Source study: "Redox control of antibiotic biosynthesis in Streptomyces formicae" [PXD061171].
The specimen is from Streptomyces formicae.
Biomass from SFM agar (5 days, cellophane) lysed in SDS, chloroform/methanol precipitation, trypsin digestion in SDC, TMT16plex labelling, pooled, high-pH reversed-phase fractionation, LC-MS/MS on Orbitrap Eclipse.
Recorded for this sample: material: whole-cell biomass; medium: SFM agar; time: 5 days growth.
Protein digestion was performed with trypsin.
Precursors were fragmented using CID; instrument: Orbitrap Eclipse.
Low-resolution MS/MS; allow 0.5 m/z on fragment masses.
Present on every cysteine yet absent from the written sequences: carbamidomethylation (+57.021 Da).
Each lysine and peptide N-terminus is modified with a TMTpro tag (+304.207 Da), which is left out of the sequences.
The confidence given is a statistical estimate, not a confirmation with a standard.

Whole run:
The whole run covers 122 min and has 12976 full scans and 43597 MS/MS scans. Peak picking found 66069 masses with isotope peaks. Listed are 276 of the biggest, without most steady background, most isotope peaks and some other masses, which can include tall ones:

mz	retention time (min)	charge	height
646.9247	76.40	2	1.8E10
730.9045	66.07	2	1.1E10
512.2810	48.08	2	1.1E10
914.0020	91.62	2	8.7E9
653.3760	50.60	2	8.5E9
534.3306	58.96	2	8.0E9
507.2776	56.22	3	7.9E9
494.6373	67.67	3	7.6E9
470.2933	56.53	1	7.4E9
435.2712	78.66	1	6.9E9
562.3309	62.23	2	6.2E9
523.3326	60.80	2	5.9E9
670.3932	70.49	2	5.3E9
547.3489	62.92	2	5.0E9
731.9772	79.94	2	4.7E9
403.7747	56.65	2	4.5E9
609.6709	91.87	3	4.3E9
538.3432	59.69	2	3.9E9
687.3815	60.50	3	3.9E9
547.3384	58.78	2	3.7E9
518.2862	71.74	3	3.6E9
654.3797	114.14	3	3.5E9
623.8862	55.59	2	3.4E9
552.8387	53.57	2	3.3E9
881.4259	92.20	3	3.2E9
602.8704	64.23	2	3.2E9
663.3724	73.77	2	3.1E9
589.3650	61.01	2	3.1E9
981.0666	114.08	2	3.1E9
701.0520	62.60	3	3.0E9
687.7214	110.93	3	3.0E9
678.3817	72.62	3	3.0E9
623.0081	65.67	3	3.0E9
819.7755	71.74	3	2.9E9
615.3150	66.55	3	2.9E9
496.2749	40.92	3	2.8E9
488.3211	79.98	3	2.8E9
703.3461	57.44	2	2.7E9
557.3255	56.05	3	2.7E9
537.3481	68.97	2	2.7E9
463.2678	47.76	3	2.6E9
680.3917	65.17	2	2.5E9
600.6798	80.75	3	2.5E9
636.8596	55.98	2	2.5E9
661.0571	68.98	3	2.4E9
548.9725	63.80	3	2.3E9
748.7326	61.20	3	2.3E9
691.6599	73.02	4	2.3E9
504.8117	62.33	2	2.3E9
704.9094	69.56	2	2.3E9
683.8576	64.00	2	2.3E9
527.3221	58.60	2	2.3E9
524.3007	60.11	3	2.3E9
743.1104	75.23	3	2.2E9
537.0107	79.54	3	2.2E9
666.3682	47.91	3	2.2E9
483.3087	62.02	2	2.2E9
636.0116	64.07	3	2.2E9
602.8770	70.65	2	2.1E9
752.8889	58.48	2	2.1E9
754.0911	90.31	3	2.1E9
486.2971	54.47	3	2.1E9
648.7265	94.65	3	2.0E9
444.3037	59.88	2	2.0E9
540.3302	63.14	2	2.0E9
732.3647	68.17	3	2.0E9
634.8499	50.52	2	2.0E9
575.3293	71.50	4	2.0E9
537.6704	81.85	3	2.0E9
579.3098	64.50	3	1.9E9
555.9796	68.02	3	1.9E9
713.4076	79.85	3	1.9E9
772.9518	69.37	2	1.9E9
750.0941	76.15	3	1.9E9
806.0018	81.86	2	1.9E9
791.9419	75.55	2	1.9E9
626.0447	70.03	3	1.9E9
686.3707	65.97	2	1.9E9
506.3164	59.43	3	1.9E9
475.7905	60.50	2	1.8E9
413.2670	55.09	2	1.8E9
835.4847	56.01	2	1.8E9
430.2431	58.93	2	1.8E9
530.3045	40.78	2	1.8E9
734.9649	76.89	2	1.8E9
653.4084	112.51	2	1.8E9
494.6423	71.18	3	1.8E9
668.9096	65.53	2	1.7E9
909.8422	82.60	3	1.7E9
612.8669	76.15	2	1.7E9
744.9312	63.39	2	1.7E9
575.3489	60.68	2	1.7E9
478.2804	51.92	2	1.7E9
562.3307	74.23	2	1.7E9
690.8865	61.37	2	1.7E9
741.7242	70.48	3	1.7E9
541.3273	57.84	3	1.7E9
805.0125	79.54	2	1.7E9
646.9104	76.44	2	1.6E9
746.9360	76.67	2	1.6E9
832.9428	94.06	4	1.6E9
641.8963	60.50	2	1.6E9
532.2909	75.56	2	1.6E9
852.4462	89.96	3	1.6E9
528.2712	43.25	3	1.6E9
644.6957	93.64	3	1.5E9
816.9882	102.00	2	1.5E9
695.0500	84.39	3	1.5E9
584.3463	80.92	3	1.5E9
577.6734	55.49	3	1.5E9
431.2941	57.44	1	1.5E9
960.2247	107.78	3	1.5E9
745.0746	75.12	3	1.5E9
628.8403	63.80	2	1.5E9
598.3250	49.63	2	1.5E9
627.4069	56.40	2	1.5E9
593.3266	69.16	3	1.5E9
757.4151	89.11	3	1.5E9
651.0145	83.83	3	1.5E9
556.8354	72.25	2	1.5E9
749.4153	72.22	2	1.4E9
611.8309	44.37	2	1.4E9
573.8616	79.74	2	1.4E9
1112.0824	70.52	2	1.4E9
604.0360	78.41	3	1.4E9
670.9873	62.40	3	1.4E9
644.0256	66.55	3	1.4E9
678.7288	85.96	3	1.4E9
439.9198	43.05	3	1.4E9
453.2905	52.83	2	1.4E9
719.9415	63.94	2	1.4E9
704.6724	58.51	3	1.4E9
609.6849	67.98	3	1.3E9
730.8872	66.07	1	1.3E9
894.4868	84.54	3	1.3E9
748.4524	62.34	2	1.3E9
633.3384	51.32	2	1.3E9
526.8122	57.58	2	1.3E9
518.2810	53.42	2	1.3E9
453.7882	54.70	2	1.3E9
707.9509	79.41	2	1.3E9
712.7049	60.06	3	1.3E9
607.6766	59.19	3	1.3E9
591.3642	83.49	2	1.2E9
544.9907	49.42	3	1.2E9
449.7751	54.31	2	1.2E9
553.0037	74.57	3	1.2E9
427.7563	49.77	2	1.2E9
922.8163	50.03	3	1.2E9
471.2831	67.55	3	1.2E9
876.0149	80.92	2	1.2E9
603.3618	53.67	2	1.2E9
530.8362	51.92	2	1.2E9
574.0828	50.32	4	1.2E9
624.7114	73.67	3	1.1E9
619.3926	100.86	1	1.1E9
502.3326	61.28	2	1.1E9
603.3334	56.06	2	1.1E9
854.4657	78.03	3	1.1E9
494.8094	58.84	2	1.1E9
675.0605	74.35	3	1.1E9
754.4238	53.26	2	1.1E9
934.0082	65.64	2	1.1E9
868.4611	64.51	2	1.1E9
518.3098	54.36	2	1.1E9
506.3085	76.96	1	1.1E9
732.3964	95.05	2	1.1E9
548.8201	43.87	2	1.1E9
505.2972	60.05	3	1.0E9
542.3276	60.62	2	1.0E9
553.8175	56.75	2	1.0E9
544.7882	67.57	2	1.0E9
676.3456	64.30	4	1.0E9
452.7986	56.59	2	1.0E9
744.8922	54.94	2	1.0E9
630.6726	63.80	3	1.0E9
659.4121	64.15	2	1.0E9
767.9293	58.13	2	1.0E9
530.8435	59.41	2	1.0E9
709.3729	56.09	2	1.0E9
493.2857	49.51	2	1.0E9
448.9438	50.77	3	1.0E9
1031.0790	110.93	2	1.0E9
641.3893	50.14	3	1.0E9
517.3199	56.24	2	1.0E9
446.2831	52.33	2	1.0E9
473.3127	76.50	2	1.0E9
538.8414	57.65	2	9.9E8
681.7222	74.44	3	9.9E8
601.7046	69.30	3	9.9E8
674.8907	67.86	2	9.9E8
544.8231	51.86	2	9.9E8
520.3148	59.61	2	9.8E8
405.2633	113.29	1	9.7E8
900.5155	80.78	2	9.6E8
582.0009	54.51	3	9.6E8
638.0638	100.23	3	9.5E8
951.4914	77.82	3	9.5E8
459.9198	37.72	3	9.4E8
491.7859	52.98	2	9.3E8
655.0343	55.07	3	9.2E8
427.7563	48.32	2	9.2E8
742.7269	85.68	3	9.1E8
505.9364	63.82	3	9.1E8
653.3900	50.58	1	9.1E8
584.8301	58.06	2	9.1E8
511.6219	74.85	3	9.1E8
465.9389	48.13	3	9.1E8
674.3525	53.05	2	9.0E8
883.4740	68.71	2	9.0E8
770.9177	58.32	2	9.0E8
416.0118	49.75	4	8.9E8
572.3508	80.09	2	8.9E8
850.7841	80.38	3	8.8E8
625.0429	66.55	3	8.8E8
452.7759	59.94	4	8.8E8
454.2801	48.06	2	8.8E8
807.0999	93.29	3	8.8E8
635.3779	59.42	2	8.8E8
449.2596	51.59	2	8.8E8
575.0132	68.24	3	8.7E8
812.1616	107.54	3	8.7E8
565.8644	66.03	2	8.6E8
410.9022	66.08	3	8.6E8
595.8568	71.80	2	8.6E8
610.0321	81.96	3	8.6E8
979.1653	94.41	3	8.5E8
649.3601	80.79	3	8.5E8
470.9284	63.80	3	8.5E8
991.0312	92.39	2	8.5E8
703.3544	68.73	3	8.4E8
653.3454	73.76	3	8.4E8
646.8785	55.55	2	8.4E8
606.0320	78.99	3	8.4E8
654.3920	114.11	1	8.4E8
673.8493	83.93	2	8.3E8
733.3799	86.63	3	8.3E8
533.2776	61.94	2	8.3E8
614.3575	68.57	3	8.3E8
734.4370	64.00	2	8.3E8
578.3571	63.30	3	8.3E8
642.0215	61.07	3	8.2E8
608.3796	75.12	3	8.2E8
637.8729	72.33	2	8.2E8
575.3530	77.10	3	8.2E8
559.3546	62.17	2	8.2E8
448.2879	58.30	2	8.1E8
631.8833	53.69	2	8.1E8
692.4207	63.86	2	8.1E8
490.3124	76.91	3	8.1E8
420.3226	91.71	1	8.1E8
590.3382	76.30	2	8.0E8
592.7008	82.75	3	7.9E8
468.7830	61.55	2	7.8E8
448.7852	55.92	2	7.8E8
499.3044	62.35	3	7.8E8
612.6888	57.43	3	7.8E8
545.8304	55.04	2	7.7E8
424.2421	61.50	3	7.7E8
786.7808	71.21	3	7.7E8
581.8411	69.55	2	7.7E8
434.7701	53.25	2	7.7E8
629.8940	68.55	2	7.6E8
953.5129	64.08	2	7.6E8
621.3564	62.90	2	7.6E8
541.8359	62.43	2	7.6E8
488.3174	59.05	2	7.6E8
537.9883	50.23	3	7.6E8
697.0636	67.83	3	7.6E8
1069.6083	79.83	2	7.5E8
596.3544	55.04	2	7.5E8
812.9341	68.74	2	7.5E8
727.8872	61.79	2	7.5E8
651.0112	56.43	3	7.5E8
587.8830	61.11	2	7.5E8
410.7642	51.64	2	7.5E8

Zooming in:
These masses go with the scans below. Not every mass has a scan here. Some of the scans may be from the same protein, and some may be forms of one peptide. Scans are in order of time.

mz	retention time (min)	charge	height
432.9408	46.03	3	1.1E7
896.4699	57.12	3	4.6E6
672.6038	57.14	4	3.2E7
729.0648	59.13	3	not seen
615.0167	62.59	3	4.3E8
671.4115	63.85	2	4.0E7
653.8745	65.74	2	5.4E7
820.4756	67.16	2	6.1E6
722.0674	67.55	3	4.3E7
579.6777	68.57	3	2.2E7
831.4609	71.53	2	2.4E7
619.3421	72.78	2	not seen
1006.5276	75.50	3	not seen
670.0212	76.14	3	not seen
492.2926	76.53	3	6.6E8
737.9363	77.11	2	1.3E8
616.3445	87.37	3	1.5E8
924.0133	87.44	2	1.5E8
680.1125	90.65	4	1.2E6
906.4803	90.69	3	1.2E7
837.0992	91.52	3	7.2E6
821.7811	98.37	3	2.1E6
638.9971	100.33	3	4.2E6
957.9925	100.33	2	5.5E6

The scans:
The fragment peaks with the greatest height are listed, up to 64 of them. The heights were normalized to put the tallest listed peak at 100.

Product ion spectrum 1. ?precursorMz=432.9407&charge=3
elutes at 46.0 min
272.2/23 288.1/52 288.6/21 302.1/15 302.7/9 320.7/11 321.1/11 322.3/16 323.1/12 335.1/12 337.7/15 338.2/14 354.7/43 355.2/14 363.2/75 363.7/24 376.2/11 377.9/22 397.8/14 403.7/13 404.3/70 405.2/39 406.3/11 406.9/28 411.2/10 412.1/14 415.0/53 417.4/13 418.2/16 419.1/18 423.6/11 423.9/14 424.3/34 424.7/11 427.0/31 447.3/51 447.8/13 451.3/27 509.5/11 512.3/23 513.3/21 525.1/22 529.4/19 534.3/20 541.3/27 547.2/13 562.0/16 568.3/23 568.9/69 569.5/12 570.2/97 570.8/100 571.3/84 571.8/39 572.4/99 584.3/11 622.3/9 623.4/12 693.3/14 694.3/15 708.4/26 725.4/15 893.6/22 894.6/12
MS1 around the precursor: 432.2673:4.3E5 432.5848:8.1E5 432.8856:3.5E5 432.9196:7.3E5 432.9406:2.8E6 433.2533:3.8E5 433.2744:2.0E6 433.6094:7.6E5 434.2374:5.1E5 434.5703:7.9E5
Possible peptides:
1. VPAPVTRPR, 0.95
Protein: L-aspartate oxidase (KY5_4478, A0A291QDB0)
Fragment assignments: y2+ 272.2; b4++ 335.1; y6++ 363.2; b1+ 404.3; parent-H2O+++ 427.0; y8++ 447.3; y4+ 529.4; b8++ 562.0; b3+ 572.4; y6+ 725.4; y8+ 893.6; y8+ isotope 894.6

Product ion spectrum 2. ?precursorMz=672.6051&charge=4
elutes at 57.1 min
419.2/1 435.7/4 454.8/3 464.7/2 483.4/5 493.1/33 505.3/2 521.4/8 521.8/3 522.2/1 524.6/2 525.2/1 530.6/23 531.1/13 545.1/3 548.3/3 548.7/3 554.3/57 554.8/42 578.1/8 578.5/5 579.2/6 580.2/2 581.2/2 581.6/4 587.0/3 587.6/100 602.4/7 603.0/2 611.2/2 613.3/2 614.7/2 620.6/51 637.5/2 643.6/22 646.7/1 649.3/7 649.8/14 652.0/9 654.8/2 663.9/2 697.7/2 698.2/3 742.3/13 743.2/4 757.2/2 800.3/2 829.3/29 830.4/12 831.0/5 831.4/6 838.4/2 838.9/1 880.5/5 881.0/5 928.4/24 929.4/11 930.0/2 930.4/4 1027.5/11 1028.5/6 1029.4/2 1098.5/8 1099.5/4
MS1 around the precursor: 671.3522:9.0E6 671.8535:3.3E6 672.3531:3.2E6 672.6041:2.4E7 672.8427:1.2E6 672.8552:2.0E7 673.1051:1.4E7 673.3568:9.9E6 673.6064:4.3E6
Possible peptides:
1. KVETHTGDIAVVSYCEDR, 0.99
Protein: Lipoprotein (KY5_4656c, A0A291QDW9)
Fragment assignments: y7++ 464.7; b9+++ 530.6; b10+++ 554.3; b11+++ 587.6; b5++ 602.4; b12+++ 620.6; b13+++ 649.8; y11++ 663.9; y5+ 742.3; y5+ isotope 743.2; y6+ 829.3; y6+ isotope 830.4; b10++ 831.0; b11++ 880.5; y7+ 928.4; y7+ isotope 929.4; y8+ 1027.5; y8+ isotope 1028.5; y9+ 1098.5; y9+ isotope 1099.5

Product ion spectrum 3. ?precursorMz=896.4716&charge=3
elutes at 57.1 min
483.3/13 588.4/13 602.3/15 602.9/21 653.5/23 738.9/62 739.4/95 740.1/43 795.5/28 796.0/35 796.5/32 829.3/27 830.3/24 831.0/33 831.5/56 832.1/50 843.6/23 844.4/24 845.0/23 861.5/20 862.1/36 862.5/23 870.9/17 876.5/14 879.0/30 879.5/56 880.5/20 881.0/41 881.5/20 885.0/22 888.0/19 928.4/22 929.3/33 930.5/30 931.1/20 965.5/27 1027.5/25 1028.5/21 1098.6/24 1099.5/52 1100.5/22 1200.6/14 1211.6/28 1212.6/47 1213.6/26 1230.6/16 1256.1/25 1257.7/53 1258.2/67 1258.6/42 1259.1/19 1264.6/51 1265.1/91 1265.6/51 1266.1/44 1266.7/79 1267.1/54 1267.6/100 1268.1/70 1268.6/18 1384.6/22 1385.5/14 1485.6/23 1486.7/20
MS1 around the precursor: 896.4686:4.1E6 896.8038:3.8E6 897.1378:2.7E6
The same neutral mass as scan 2, at another charge and at about the same time. The peaks in common include that scan's b5++, y6+, y7+, y8+ and y9+.
Possible peptides:
1. KVETHTGDIAVVSYCEDR, 0.90
Protein: Lipoprotein (KY5_4656c, A0A291QDW9)
Fragment assignments: b3++ 483.3; b5++ 602.3; b8++ 738.9; b9++ 795.5; y6+ 829.3; b10++ 831.5; y15++ 862.1; b11++ 881.0; y7+ 928.4; b3+ 965.5; y8+ 1027.5; y8+ isotope 1028.5; y9+ 1098.6; y10+ 1211.6

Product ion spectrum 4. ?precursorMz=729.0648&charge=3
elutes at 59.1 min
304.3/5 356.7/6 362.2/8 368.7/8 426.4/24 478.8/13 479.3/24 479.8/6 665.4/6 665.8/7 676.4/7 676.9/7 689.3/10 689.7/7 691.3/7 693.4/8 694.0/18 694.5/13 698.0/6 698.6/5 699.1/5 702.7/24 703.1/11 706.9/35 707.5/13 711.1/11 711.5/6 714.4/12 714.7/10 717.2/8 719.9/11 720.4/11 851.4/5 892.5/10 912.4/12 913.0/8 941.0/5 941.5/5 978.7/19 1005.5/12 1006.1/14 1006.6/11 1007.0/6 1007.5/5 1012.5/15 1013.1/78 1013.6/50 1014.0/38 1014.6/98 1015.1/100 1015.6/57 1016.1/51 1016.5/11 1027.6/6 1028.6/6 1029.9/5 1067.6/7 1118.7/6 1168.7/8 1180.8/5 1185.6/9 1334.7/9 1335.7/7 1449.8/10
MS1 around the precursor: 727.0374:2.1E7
Possible peptides:
1. GPTTCALITDDEKR, 0.90
Protein: Endonuclease 8 1 (KY5_2755c, A0A291Q8H6)
Fragment assignments: y2++ 304.3; b1+ 362.2; y3++ 368.7; y4+ 851.4; b6+ 892.5; y13++ 912.4; b7+ 1005.5; b13++ 1006.1; y6+ 1067.6; b8+ 1118.7; y7+ 1180.8; b10+ 1334.7; b10+ isotope 1335.7; b11+ 1449.8

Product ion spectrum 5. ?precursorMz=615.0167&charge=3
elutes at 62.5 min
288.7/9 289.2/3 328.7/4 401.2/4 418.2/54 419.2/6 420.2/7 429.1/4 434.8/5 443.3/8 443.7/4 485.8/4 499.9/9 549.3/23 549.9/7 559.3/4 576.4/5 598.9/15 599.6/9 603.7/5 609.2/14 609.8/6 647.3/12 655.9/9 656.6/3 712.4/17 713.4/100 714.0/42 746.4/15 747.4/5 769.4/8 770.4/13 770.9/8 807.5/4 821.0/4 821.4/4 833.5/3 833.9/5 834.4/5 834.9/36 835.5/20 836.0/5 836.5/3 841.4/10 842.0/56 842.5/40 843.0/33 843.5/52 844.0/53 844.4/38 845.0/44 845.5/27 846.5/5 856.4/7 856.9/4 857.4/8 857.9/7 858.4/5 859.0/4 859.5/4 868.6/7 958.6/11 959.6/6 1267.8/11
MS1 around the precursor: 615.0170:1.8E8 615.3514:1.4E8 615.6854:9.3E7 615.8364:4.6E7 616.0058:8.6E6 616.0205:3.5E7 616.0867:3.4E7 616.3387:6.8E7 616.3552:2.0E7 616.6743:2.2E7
Possible peptides:
1. DRPLVIVVNDNER, 0.99
Protein: 1-deoxy-D-xylulose-5-phosphate synthase (dxs, A0A291QIA1)
Fragment assignments: b2++ 288.7; y3-NH3+ 401.2; y3+ 418.2; y3+ isotope 419.2; b1+ 420.2; b5++ 443.3; b6++ 499.9; b7++ 549.3; b2-NH3+ 559.3; b2+ 576.4; b8++ 598.9; parent-H2O+++ 609.2; y5+ 647.3; b9++ 655.9; y12++ 712.4; b10++ 713.4; y6+ 746.4; y6+ isotope 747.4; b4-NH3+ 769.4; b11++ 770.4; b12++ 834.9; b5-NH3+ 868.6; y8+ 958.6; y8+ isotope 959.6; y11+ 1267.8

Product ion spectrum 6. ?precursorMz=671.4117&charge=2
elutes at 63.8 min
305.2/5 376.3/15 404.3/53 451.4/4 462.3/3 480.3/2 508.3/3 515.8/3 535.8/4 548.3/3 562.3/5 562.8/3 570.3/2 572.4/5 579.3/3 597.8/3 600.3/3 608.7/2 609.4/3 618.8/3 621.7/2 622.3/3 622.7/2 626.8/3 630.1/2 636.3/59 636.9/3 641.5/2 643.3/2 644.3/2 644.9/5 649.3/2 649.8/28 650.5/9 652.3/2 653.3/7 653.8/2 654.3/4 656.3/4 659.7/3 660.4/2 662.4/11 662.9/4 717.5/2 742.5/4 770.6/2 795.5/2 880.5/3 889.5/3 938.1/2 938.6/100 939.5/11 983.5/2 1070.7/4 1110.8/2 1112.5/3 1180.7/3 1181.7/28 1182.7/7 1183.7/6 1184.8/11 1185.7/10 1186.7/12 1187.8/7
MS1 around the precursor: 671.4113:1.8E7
Possible peptides:
1. VPVAVNVSPR, 0.95
Protein: Phosphodiesterase (KY5_5653, A0A291QG54)
Fragment assignments: a1+ 376.3; b1+ 404.3; b3+ 600.3; parent-H2O++ 662.4; y7+ 742.5; b5+ 770.6; y9+ 938.6; y9+ isotope 939.5; b8+ 1070.7

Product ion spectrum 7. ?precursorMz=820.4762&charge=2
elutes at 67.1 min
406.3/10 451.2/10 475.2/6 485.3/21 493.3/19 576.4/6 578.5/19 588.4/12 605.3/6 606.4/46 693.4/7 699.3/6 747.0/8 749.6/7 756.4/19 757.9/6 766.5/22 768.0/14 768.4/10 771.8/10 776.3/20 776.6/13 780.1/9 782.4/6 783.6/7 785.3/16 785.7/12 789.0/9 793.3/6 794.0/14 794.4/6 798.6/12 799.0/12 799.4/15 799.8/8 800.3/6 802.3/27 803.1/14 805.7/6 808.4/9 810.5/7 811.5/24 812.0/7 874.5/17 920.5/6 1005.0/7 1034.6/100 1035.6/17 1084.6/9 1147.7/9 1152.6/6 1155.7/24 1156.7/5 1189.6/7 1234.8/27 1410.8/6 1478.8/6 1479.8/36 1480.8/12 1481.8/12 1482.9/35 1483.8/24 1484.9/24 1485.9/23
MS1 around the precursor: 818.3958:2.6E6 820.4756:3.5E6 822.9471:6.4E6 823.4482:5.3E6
Possible peptides:
1. TSLPGNPLAPAAAR, 0.90
Protein: Serine phosphatase RsbU, regulator of sigma subunit (KY5_2674c, A0A291Q7V0)
Fragment assignments: b1+ 406.3; b2-H2O+ 475.2; y5+ 485.3; b2+ 493.3; a3+ 578.5; b3-H2O+ 588.4; b3+ 606.4; y8-NH3+ 749.6; y8+ 766.5; parent-H2O++ 811.5; b6+ 874.5; y10-NH3+ 920.5; y11+ 1034.6; y11+ isotope 1035.6; b8+ 1084.6; y12+ 1147.7; b9+ 1155.7; b9+ isotope 1156.7; y13+ 1234.8

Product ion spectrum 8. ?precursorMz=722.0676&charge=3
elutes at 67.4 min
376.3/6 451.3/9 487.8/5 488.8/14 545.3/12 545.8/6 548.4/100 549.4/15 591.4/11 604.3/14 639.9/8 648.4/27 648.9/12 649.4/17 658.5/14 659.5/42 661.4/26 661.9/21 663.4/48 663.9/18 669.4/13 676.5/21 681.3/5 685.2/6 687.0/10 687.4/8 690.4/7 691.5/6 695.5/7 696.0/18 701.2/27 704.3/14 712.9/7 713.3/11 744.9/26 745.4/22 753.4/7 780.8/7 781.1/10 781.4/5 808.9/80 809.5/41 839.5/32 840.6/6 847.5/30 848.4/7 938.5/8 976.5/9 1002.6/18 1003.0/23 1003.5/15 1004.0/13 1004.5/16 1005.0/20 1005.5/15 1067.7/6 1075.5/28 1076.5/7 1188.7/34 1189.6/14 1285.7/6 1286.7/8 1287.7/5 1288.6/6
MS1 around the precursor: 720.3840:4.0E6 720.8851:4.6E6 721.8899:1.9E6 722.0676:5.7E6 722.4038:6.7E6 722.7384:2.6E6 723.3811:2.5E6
Possible peptides:
1. ALDAGDVELHYQPK, 0.99
Protein: Phosphodiesterase (KY5_5653, A0A291QG54)
Fragment assignments: b1+ 376.3; y1+ 451.3; y5++ 488.8; y6++ 545.3; y2+ 548.4; y2+ isotope 549.4; b3+ 604.3; y3-H2O+ 658.5; y8++ 659.5; b10++ 663.4; y3+ 676.5; b11++ 744.9; y11++ 781.1; b12++ 808.9; y4+ 839.5; y4+ isotope 840.6; b6+ 847.5; b6+ isotope 848.4; y5+ 976.5; b8+ 1075.5; b8+ isotope 1076.5; b9+ 1188.7; b9+ isotope 1189.6

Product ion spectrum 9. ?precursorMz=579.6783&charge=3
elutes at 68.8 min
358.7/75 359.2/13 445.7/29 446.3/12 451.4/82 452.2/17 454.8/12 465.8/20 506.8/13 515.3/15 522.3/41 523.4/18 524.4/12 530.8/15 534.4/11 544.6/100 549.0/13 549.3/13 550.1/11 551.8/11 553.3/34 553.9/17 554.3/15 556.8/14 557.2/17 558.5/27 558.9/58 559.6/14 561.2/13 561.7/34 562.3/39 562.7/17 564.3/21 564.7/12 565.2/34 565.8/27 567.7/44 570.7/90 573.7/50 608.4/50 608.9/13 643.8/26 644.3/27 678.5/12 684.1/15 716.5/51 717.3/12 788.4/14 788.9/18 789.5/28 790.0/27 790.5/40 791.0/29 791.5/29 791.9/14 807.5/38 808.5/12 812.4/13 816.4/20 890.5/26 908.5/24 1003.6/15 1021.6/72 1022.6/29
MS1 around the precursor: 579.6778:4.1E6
Possible peptides:
1. PLYETLHGAK, 0.99
Protein: 1-deoxy-D-xylulose-5-phosphate synthase (dxs, A0A291QIA1)
Fragment assignments: y1+ 451.4; y1+ isotope 452.2; b5++ 454.8; y6++ 465.8; b2+ 515.3; y2+ 522.3; y2+ isotope 523.4; parent-H2O+++ 573.7; b8++ 608.4; b9++ 643.8; b3+ 678.5; y4+ 716.5; b4-H2O+ 789.5; b4+ 807.5; b4+ isotope 808.5; b5-H2O+ 890.5; b5+ 908.5; b6-H2O+ 1003.6; b6+ 1021.6; b6+ isotope 1022.6

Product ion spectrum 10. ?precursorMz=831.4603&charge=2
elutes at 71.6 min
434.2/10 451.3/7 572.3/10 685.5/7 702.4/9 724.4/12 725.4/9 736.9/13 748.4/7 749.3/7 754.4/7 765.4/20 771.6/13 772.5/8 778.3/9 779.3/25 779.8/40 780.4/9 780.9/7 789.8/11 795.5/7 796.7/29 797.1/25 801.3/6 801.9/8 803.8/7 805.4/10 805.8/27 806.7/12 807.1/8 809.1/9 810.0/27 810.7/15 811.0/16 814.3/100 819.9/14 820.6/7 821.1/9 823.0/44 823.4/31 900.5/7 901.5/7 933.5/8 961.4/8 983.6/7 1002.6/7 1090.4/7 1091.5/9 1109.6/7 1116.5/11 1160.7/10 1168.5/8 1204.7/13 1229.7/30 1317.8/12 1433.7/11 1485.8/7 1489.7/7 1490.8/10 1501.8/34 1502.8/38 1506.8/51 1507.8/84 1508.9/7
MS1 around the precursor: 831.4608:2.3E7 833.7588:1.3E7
Possible peptides:
1. ELNTAQEILNGR, 0.30
2. something unlisted, 0.70
Protein: Oligopeptide ABC transporter, periplasmic oligopeptide-binding protein OppA (KY5_0762c, A0A291Q207), if the peptide is right
Fragment assignments: b1+ 434.2; y5+ 572.3; a5+ 805.4; parent-NH3++ 823.4; y8+ 900.5; a6+ 933.5; b6+ 961.4; y9-H2O+ 983.6; b7+ 1090.4

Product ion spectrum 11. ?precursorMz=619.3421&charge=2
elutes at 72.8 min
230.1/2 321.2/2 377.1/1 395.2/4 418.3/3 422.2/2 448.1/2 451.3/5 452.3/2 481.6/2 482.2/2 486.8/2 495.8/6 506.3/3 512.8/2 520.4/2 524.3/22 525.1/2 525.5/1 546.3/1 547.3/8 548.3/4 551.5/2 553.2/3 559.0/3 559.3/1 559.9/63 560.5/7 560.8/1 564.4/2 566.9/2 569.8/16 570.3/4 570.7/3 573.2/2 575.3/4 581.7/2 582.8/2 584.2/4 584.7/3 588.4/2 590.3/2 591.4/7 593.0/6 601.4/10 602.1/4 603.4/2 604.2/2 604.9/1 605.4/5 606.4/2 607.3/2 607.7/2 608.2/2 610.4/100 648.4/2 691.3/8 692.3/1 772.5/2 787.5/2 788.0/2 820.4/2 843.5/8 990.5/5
Possible peptides:
1. IEPGAAFGAT, 0.75
2. something unlisted, 0.25
Protein: Acetoacetate decarboxylase (KY5_2595c, A0A291Q812), if the peptide is right
Fragment assignments: y4+ 395.2; b1+ 418.3; b2+ 547.3; b2+ isotope 548.3; parent-H2O++ 610.4; y8+ 691.3; y8+ isotope 692.3; b5+ 772.5; y9+ 820.4; b6+ 843.5; b7+ 990.5

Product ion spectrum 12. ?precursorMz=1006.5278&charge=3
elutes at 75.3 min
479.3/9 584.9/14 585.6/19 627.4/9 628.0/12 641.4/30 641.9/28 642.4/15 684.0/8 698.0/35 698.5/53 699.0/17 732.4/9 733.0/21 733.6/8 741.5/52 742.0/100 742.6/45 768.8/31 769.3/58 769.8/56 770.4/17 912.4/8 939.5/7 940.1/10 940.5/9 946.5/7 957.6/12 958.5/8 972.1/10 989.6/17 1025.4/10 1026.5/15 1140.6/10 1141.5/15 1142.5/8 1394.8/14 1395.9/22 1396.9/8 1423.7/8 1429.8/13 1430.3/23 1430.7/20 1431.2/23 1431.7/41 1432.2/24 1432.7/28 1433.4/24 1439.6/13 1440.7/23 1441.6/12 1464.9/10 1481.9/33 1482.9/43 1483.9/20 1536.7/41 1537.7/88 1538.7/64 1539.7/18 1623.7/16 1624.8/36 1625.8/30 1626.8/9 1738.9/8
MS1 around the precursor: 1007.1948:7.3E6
Possible peptides:
1. GKYPNLLSPPSDDICYATQNR, 0.99
Protein: 4-hydroxy-3-methylbut-2-enyl diphosphate reductase (ispH, A0A291QFA2)
Fragment assignments: b3++ 479.3; b5++ 584.9; b6++ 641.4; b7++ 698.0; b8++ 741.5; y13++ 769.3; y7+ 912.4; b3-NH3+ 940.5; b3+ 957.6; b3+ isotope 958.5; y8+ 1025.4; y9+ 1140.6; b7+ 1394.8; y12+ 1439.6; b8-NH3+ 1464.9; b8+ 1481.9; y13+ 1536.7; y14+ 1623.7

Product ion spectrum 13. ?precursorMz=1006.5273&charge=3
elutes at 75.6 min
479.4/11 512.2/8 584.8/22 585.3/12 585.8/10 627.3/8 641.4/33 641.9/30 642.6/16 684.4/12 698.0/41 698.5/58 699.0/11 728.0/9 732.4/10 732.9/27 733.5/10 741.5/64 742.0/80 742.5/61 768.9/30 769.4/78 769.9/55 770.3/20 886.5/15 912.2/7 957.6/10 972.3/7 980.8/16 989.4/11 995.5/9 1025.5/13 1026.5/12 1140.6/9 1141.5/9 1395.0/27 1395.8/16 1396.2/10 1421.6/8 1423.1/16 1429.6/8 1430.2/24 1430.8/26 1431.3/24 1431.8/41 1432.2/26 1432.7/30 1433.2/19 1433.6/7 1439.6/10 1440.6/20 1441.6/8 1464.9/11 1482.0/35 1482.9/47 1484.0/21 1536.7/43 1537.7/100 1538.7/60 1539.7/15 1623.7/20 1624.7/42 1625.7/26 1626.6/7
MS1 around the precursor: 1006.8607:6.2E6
Same precursor as scan 12 and at about the same time. Recurring here: scan 12's b8++, y7+, y8+, y9+, y12+, y13+, y13++ and y14+.
Possible peptides:
1. GKYPNLLSPPSDDICYATQNR, 0.90
Protein: 4-hydroxy-3-methylbut-2-enyl diphosphate reductase (ispH, A0A291QFA2)
Fragment assignments: b3++ 479.4; b5++ 584.8; b6++ 641.4; b7++ 698.0; b8++ 741.5; y13++ 768.9; y20+++ 886.5; y7+ 912.2; b3+ 957.6; y8+ 1025.5; y9+ 1140.6; b7+ 1395.0; b7+ isotope 1395.8; y12+ 1439.6; b8-NH3+ 1464.9; b8+ 1482.0; y13+ 1536.7; y14+ 1623.7

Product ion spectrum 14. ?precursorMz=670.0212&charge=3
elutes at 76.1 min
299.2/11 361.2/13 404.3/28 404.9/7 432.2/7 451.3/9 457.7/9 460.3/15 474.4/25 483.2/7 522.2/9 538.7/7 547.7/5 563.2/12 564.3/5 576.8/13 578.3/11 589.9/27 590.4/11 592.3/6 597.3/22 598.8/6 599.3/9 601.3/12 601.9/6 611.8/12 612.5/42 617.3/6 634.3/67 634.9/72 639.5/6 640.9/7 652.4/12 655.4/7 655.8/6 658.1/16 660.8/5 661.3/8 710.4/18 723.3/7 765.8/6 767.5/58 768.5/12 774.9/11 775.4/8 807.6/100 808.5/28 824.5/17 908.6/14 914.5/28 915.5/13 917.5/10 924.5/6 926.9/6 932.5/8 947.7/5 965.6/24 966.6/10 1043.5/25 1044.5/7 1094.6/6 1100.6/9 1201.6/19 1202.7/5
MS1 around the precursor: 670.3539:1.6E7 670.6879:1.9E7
Possible peptides:
1. EEFGFEGTPIHVSVR, 0.99
Protein: GTPase Der (der, A0A291Q5A9)
Fragment assignments: y5++ 299.2; y3+ 361.2; y7++ 404.3; y4+ 460.3; y9-H2O++ 474.4; y9++ 483.2; y10++ 547.7; b2+ 563.2; b2+ isotope 564.3; b8-H2O++ 592.3; y5+ 597.3; b8++ 601.3; y11-H2O++ 612.5; b3+ or y6+ 710.4; y13++ 723.3; b4+ 767.5; b4+ isotope 768.5; b11++ 774.9; y7+ 807.6; y7+ isotope 808.5; b12++ 824.5; y8+ or b14-H2O++ 908.6; b5+ 914.5; b5+ isotope 915.5; b14++ 917.5; y9+ 965.6; y9+ isotope 966.6; b6+ 1043.5; b6+ isotope 1044.5; y10+ 1094.6; b7+ 1100.6; b8+ 1201.6; b8+ isotope 1202.7

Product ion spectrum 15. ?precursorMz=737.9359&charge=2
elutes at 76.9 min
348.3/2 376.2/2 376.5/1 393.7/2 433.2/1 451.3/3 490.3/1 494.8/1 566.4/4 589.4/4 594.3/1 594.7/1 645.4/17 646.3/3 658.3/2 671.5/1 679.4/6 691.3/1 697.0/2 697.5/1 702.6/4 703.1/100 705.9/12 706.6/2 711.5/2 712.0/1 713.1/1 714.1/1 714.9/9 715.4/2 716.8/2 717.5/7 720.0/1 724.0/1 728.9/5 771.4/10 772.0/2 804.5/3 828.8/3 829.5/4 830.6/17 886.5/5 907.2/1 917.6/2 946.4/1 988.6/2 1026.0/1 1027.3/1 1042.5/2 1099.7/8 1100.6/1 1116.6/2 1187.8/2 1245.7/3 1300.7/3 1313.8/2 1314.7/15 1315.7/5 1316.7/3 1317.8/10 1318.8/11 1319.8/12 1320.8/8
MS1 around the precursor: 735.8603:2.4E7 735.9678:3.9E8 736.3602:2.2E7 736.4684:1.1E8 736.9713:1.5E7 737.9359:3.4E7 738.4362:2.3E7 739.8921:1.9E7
Possible peptides:
1. AGGVGSAIAQALR, 0.90
Protein: 1-deoxy-D-xylulose-5-phosphate synthase (dxs, A0A291QIA1)
Fragment assignments: b1+ 376.2; b4+ 589.4; b6-H2O+ 715.4; parent-H2O++ 728.9; b7+ 804.5; y8+ 829.5; y9+ 886.5; b8+ 917.6; b9+ 988.6; y12+ 1099.7; y12+ isotope 1100.6; b12+ 1300.7

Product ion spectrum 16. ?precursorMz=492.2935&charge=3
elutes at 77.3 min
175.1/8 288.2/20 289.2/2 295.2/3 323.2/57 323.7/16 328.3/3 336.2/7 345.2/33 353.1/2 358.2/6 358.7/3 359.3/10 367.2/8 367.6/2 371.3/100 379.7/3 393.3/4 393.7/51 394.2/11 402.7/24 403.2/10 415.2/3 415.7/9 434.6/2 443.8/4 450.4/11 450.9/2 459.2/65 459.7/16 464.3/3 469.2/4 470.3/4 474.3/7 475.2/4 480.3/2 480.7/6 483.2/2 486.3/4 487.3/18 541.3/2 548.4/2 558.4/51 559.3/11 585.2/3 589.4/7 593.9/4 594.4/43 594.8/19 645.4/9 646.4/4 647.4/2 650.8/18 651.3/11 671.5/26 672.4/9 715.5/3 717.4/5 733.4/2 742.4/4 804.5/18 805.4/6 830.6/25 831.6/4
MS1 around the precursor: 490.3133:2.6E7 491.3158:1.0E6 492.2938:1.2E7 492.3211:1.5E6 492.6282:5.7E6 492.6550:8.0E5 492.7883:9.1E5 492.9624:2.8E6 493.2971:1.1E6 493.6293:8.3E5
Possible peptides:
1. AGGVGSAIAQALR, 0.99
Protein: 1-deoxy-D-xylulose-5-phosphate synthase (dxs, A0A291QIA1)
Fragment assignments: y1+ 175.1; y2+ 288.2; b5++ 323.7; y6++ 336.2; y3+ 359.3; b6++ 367.2; y7++ 371.3; b7-H2O++ 393.7; b7++ 402.7; y8++ 415.7; y9++ 443.8; b8-H2O++ 450.4; b8++ 459.2; y4-NH3+ 470.3; y4+ 487.3; y5+ 558.4; y5+ isotope 559.3; b4+ 589.4; b11++ 594.4; b12++ 650.8; y6+ 671.5; y6+ isotope 672.4; b6+ 733.4; y7+ 742.4; b7+ 804.5; b7+ isotope 805.4

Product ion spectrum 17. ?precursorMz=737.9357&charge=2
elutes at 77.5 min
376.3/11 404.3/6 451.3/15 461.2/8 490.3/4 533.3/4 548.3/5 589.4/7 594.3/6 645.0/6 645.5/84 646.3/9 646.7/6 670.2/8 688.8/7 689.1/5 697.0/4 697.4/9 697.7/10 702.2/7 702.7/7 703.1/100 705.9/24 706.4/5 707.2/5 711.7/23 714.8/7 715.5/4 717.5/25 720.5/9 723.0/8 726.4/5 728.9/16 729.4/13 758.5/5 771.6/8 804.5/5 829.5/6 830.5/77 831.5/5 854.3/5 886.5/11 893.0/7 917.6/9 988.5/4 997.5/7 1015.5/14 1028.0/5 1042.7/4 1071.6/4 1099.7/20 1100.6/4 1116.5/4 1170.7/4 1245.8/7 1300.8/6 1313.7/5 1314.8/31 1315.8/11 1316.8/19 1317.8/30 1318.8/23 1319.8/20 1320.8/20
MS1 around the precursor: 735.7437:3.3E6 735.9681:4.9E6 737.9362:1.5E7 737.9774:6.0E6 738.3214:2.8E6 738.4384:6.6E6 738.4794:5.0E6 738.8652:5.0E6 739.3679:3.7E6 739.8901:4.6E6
Same precursor as scan 15. Recurring here: scan 15's b4+, b7+, b8+, b9+, b12+, y8+, y9+ and y12+.
Possible peptides:
1. AGGVGSAIAQALR, 0.90
Protein: 1-deoxy-D-xylulose-5-phosphate synthase (dxs, A0A291QIA1)
Fragment assignments: b1+ 376.3; b3+ 490.3; b4+ 589.4; b6-H2O+ 715.5; parent-H2O++ 728.9; b7+ 804.5; y8+ 829.5; y9+ 886.5; b8+ 917.6; b9+ 988.5; y11+ 1042.7; y12+ 1099.7; y12+ isotope 1100.6; b10+ 1116.5; b11-NH3+ 1170.7; b12+ 1300.8

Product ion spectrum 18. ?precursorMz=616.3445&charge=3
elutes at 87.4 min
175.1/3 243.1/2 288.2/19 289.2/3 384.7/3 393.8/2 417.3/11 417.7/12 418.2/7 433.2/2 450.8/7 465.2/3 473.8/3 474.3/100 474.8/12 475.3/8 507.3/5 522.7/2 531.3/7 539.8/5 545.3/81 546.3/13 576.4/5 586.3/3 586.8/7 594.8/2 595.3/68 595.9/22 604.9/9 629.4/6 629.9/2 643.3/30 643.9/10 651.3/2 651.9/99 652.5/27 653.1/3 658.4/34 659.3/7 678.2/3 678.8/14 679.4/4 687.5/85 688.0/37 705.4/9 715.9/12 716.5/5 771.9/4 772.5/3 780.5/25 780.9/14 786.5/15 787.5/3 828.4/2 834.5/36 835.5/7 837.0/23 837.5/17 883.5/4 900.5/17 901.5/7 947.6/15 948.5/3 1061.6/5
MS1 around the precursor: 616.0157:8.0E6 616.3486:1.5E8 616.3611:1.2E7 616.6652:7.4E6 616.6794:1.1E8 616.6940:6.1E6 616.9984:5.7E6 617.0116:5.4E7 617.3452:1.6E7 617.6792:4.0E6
Possible peptides:
1. LSAEELNQLAGEIR, 0.99
Protein: 1-deoxy-D-xylulose-5-phosphate synthase (dxs, A0A291QIA1)
Fragment assignments: y1+ 175.1; y2+ 288.2; y7++ 393.8; y3+ 417.3; y8++ 450.8; y4+ 474.3; y9++ 507.3; y5+ 545.3; y5+ isotope 546.3; b3+ 576.4; b8-H2O++ 586.3; b8++ 595.3; b9++ 651.9; y6+ 658.4; y6+ isotope 659.3; b10++ or b4-H2O+ 687.5; b4+ 705.4; b12++ 780.5; y7+ 786.5; y7+ isotope 787.5; b5+ 834.5; b5+ isotope 835.5; b13++ 837.0; y8-NH3+ 883.5; y8+ 900.5; y8+ isotope 901.5; b6+ 947.6; b6+ isotope 948.5; b7+ 1061.6

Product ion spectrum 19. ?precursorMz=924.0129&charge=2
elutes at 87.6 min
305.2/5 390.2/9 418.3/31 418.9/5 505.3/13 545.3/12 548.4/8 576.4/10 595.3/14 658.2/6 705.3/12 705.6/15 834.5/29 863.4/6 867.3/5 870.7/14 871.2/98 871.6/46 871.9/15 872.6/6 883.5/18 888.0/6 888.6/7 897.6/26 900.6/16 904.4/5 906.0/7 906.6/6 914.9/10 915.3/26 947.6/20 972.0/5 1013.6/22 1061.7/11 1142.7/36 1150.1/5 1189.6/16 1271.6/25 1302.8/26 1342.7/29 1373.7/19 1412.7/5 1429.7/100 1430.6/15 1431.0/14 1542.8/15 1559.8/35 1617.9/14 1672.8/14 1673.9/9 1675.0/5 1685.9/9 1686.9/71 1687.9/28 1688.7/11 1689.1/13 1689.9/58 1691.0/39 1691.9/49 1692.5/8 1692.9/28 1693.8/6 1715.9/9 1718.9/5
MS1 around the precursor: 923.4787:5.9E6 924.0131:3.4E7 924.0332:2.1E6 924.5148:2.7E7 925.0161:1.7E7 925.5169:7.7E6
Same neutral mass as scan 18, at another charge and at about the same time. The peaks in common include that scan's b3+, b5+, b6+, b7+, y5+ and y8+.
Possible peptides:
1. LSAEELNQLAGEIR, 0.99
Protein: 1-deoxy-D-xylulose-5-phosphate synthase (dxs, A0A291QIA1)
Fragment assignments: a1+ 390.2; b1+ 418.3; b2+ 505.3; y5+ 545.3; a3+ 548.4; b3+ 576.4; b5+ 834.5; y8-NH3+ 883.5; y8+ 900.6; parent-H2O++ 915.3; b6+ 947.6; y9+ 1013.6; b7+ 1061.7; y10+ 1142.7; b8+ 1189.6; y11+ 1271.6; b9+ 1302.8; y12+ 1342.7; b10+ 1373.7; y13-NH3+ 1412.7; y13+ 1429.7; y13+ isotope 1430.6; b12-NH3+ 1542.8; b12+ 1559.8; b13+ 1672.8; b13+ isotope 1673.9

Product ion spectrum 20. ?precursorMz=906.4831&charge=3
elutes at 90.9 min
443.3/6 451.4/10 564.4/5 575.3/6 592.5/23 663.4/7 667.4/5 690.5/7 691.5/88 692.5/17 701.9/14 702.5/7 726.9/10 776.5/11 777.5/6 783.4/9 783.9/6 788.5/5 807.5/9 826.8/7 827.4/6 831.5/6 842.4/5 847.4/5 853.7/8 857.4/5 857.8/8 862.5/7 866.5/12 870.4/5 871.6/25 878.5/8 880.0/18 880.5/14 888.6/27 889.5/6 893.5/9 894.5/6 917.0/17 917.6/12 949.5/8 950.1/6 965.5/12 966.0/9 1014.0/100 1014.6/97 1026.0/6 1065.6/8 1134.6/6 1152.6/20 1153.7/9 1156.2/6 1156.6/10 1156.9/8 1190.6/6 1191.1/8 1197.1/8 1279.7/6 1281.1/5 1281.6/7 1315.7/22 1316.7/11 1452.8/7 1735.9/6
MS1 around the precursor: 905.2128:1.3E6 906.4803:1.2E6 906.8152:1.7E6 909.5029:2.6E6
Possible peptides:
1. SSLVPPPPWHYSGDLLTVEYR, 0.99
Protein: Acetoacetate decarboxylase (KY5_2595c, A0A291Q812)
Fragment assignments: a2+ 451.4; a3+ 564.4; b3+ 592.5; a4+ 663.4; y5+ 667.4; b4+ 691.5; b4+ isotope 692.5; b10++ 701.9; y12++ 726.9; b11++ 783.4; b5+ 788.5; b12++ 827.4; y7+ 893.5; y7+ isotope 894.5; y15++ 917.0; y16++ 965.5; y17++ 1014.0; b16++ 1026.0; y9+ 1065.6; y10+ 1152.6; y10+ isotope 1153.7; b19++ 1190.6; y11+ 1315.7; y11+ isotope 1316.7; y12+ 1452.8; y14+ 1735.9

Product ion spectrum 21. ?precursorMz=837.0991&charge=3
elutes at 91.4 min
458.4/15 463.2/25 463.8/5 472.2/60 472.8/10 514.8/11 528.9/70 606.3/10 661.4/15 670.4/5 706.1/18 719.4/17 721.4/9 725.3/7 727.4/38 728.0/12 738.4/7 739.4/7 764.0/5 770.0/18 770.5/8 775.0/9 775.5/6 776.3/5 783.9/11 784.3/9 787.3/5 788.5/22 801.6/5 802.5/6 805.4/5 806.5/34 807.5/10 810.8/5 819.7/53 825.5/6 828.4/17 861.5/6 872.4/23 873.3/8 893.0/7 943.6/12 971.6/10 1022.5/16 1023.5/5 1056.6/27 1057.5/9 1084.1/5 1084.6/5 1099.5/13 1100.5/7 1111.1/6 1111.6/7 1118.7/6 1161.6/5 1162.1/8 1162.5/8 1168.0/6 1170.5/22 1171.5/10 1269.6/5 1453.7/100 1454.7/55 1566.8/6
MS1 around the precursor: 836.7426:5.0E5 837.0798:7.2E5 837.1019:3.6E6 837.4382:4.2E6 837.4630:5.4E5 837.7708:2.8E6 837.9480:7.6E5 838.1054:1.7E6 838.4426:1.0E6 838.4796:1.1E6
Possible peptides:
1. TAELSHLPSVAQVFCFENR, 0.99
Protein: Galactose-1-phosphate uridylyltransferase (KY5_3341c, A0A291Q9I6)
Fragment assignments: b6++ 472.2; b7++ 528.9; b3+ 606.3; b10-H2O++ 661.4; b11++ 706.1; b4+ 719.4; y5+ 725.3; y12++ 727.4; b12++ 770.0; y13-H2O++ 775.0; y13++ 783.9; b5-H2O+ 788.5; b5+ 806.5; b5+ isotope 807.5; b13++ 819.7; y6+ 872.4; y6+ isotope 873.3; b14++ 893.0; b6+ or y16-H2O++ 943.6; y7+ 971.6; b7+ 1056.6; b7+ isotope 1057.5; y8+ 1099.5; y8+ isotope 1100.5; b17++ 1111.1; b18++ 1168.0; y9+ 1170.5; y9+ isotope 1171.5; y10+ 1269.6; y12+ 1453.7; y12+ isotope 1454.7; y13+ 1566.8

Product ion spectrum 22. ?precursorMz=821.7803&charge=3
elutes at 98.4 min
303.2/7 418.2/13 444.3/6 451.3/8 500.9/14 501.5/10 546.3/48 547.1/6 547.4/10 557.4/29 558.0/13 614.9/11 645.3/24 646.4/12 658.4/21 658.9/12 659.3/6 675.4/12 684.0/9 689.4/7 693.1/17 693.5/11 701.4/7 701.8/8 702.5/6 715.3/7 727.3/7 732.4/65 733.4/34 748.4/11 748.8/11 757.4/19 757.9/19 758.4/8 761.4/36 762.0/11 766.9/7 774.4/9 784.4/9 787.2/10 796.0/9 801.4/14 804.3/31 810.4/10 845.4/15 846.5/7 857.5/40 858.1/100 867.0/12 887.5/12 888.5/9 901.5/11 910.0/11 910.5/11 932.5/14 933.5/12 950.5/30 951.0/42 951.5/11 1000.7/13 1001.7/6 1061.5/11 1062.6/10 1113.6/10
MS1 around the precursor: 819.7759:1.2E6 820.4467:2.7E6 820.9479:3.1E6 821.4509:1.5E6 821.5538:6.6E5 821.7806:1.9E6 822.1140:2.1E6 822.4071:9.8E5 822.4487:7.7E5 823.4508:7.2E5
Possible peptides:
1. AEVAVILIDSSESISVQDQR, 0.99
Protein: GTPase Der (der, A0A291Q5A9)
Fragment assignments: y2+ 303.2; y3+ 418.2; b6++ 444.3; y4+ 546.3; y5+ 645.3; y5+ isotope 646.4; b10++ 658.4; b4+ 675.4; b11-H2O++ 693.1; b11++ 701.8; y6-NH3+ 715.3; y6+ 732.4; y6+ isotope 733.4; b12-H2O++ or b5-NH3+ 757.4; b5+ 774.4; y7+ 845.4; y7+ isotope 846.5; b14-H2O++ 857.5; b6+ 887.5; b6+ isotope 888.5; b15++ 910.0; y8+ 932.5; b16-H2O++ 950.5; b7+ 1000.7; b7+ isotope 1001.7; y9+ 1061.5; b8+ 1113.6

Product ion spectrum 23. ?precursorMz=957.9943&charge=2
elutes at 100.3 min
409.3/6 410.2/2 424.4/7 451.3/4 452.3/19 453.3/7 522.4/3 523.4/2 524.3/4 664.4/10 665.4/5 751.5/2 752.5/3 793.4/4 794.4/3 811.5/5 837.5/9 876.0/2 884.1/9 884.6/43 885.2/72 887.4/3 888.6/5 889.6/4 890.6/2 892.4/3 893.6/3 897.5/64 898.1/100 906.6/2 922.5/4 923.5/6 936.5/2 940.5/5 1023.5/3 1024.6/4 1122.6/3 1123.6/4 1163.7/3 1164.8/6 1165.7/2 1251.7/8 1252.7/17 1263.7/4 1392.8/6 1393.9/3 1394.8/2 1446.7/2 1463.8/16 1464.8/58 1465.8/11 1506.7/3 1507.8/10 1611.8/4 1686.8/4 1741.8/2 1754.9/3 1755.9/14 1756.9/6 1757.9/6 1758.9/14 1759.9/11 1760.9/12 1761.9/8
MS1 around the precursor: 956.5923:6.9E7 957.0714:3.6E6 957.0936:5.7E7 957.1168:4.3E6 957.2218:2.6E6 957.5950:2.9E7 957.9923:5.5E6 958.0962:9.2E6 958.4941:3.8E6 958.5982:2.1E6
Possible peptides:
1. FPDEVTGLVEDFSR, 0.90
Protein: Serine phosphatase RsbU, regulator of sigma subunit (KY5_2674c, A0A291Q7V0)
Fragment assignments: y3+ 409.3; y3+ isotope 410.2; a1+ 424.4; b1+ 452.3; b1+ isotope 453.3; y4+ 524.3; b3+ 664.4; b3+ isotope 665.4; y6+ 752.5; b4+ 793.4; b5+ 892.4; y8+ 922.5; y9+ 1023.5; y10+ 1122.6; b8+ 1163.7; y11+ 1251.7; y13-NH3+ 1446.7; y13+ 1463.8; b11+ 1506.7

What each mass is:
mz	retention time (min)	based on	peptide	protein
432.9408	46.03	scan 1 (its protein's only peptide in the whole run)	VPAPVTRPR	L-aspartate oxidase (A0A291QDB0) (rests on one peptide)
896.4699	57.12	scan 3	KVETHTGDIAVVSYCEDR	Lipoprotein (A0A291QDW9)
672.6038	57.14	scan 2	KVETHTGDIAVVSYCEDR	Lipoprotein (A0A291QDW9)
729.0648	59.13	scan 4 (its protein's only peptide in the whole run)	GPTTCALITDDEKR	Endonuclease 8 1 (A0A291Q8H6) (rests on one peptide)
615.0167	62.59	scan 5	DRPLVIVVNDNER	dxs
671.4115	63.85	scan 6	VPVAVNVSPR	Phosphodiesterase (A0A291QG54)
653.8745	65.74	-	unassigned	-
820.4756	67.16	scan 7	TSLPGNPLAPAAAR	Serine phosphatase RsbU, regulator of sigma subunit (A0A291Q7V0)
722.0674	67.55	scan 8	ALDAGDVELHYQPK	Phosphodiesterase (A0A291QG54)
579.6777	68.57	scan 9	PLYETLHGAK	dxs
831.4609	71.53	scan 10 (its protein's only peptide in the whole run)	ELNTAQEILNGR (only a guess)	Oligopeptide ABC transporter, periplasmic oligopeptide-binding protein OppA (A0A291Q207), if the peptide is right (rests on one peptide)
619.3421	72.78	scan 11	IEPGAAFGAT (uncertain)	Acetoacetate decarboxylase (A0A291Q812), if the peptide is right
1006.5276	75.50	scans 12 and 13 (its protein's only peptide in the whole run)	GKYPNLLSPPSDDICYATQNR	ispH (rests on one peptide)
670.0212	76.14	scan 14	EEFGFEGTPIHVSVR	der
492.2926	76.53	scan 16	AGGVGSAIAQALR	dxs
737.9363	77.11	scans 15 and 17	AGGVGSAIAQALR	dxs
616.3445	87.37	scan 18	LSAEELNQLAGEIR	dxs
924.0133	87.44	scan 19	LSAEELNQLAGEIR	dxs
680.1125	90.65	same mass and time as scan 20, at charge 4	SSLVPPPPWHYSGDLLTVEYR	Acetoacetate decarboxylase (A0A291Q812)
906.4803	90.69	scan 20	SSLVPPPPWHYSGDLLTVEYR	Acetoacetate decarboxylase (A0A291Q812)
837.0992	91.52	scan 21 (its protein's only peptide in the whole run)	TAELSHLPSVAQVFCFENR	Galactose-1-phosphate uridylyltransferase (A0A291Q9I6) (rests on one peptide)
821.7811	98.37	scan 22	AEVAVILIDSSESISVQDQR	der
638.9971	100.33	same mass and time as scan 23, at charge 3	FPDEVTGLVEDFSR	Serine phosphatase RsbU, regulator of sigma subunit (A0A291Q7V0)
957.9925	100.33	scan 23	FPDEVTGLVEDFSR	Serine phosphatase RsbU, regulator of sigma subunit (A0A291Q7V0)

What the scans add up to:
- Scans 5, 9, 15, 16, 17, 18 and 19: 4 peptides of 1-deoxy-D-xylulose-5-phosphate synthase (dxs, A0A291QIA1). These scans cover residues 16-29, 164-176, 218-227 and 563-575 of its 643 residues.
- Scans 6 and 8: 2 peptides of Phosphodiesterase (KY5_5653, A0A291QG54). These scans cover residues 502-515 and 579-588 of its 785 residues.
- Scans 7 and 23: 2 peptides of Serine phosphatase RsbU, regulator of sigma subunit (KY5_2674c, A0A291Q7V0). These scans cover residues 30-43 and 348-361 of its 638 residues.
- Scans 14 and 22: 2 peptides of GTPase Der (der, A0A291Q5A9). These scans cover residues 312-331 and 469-483 of its 492 residues.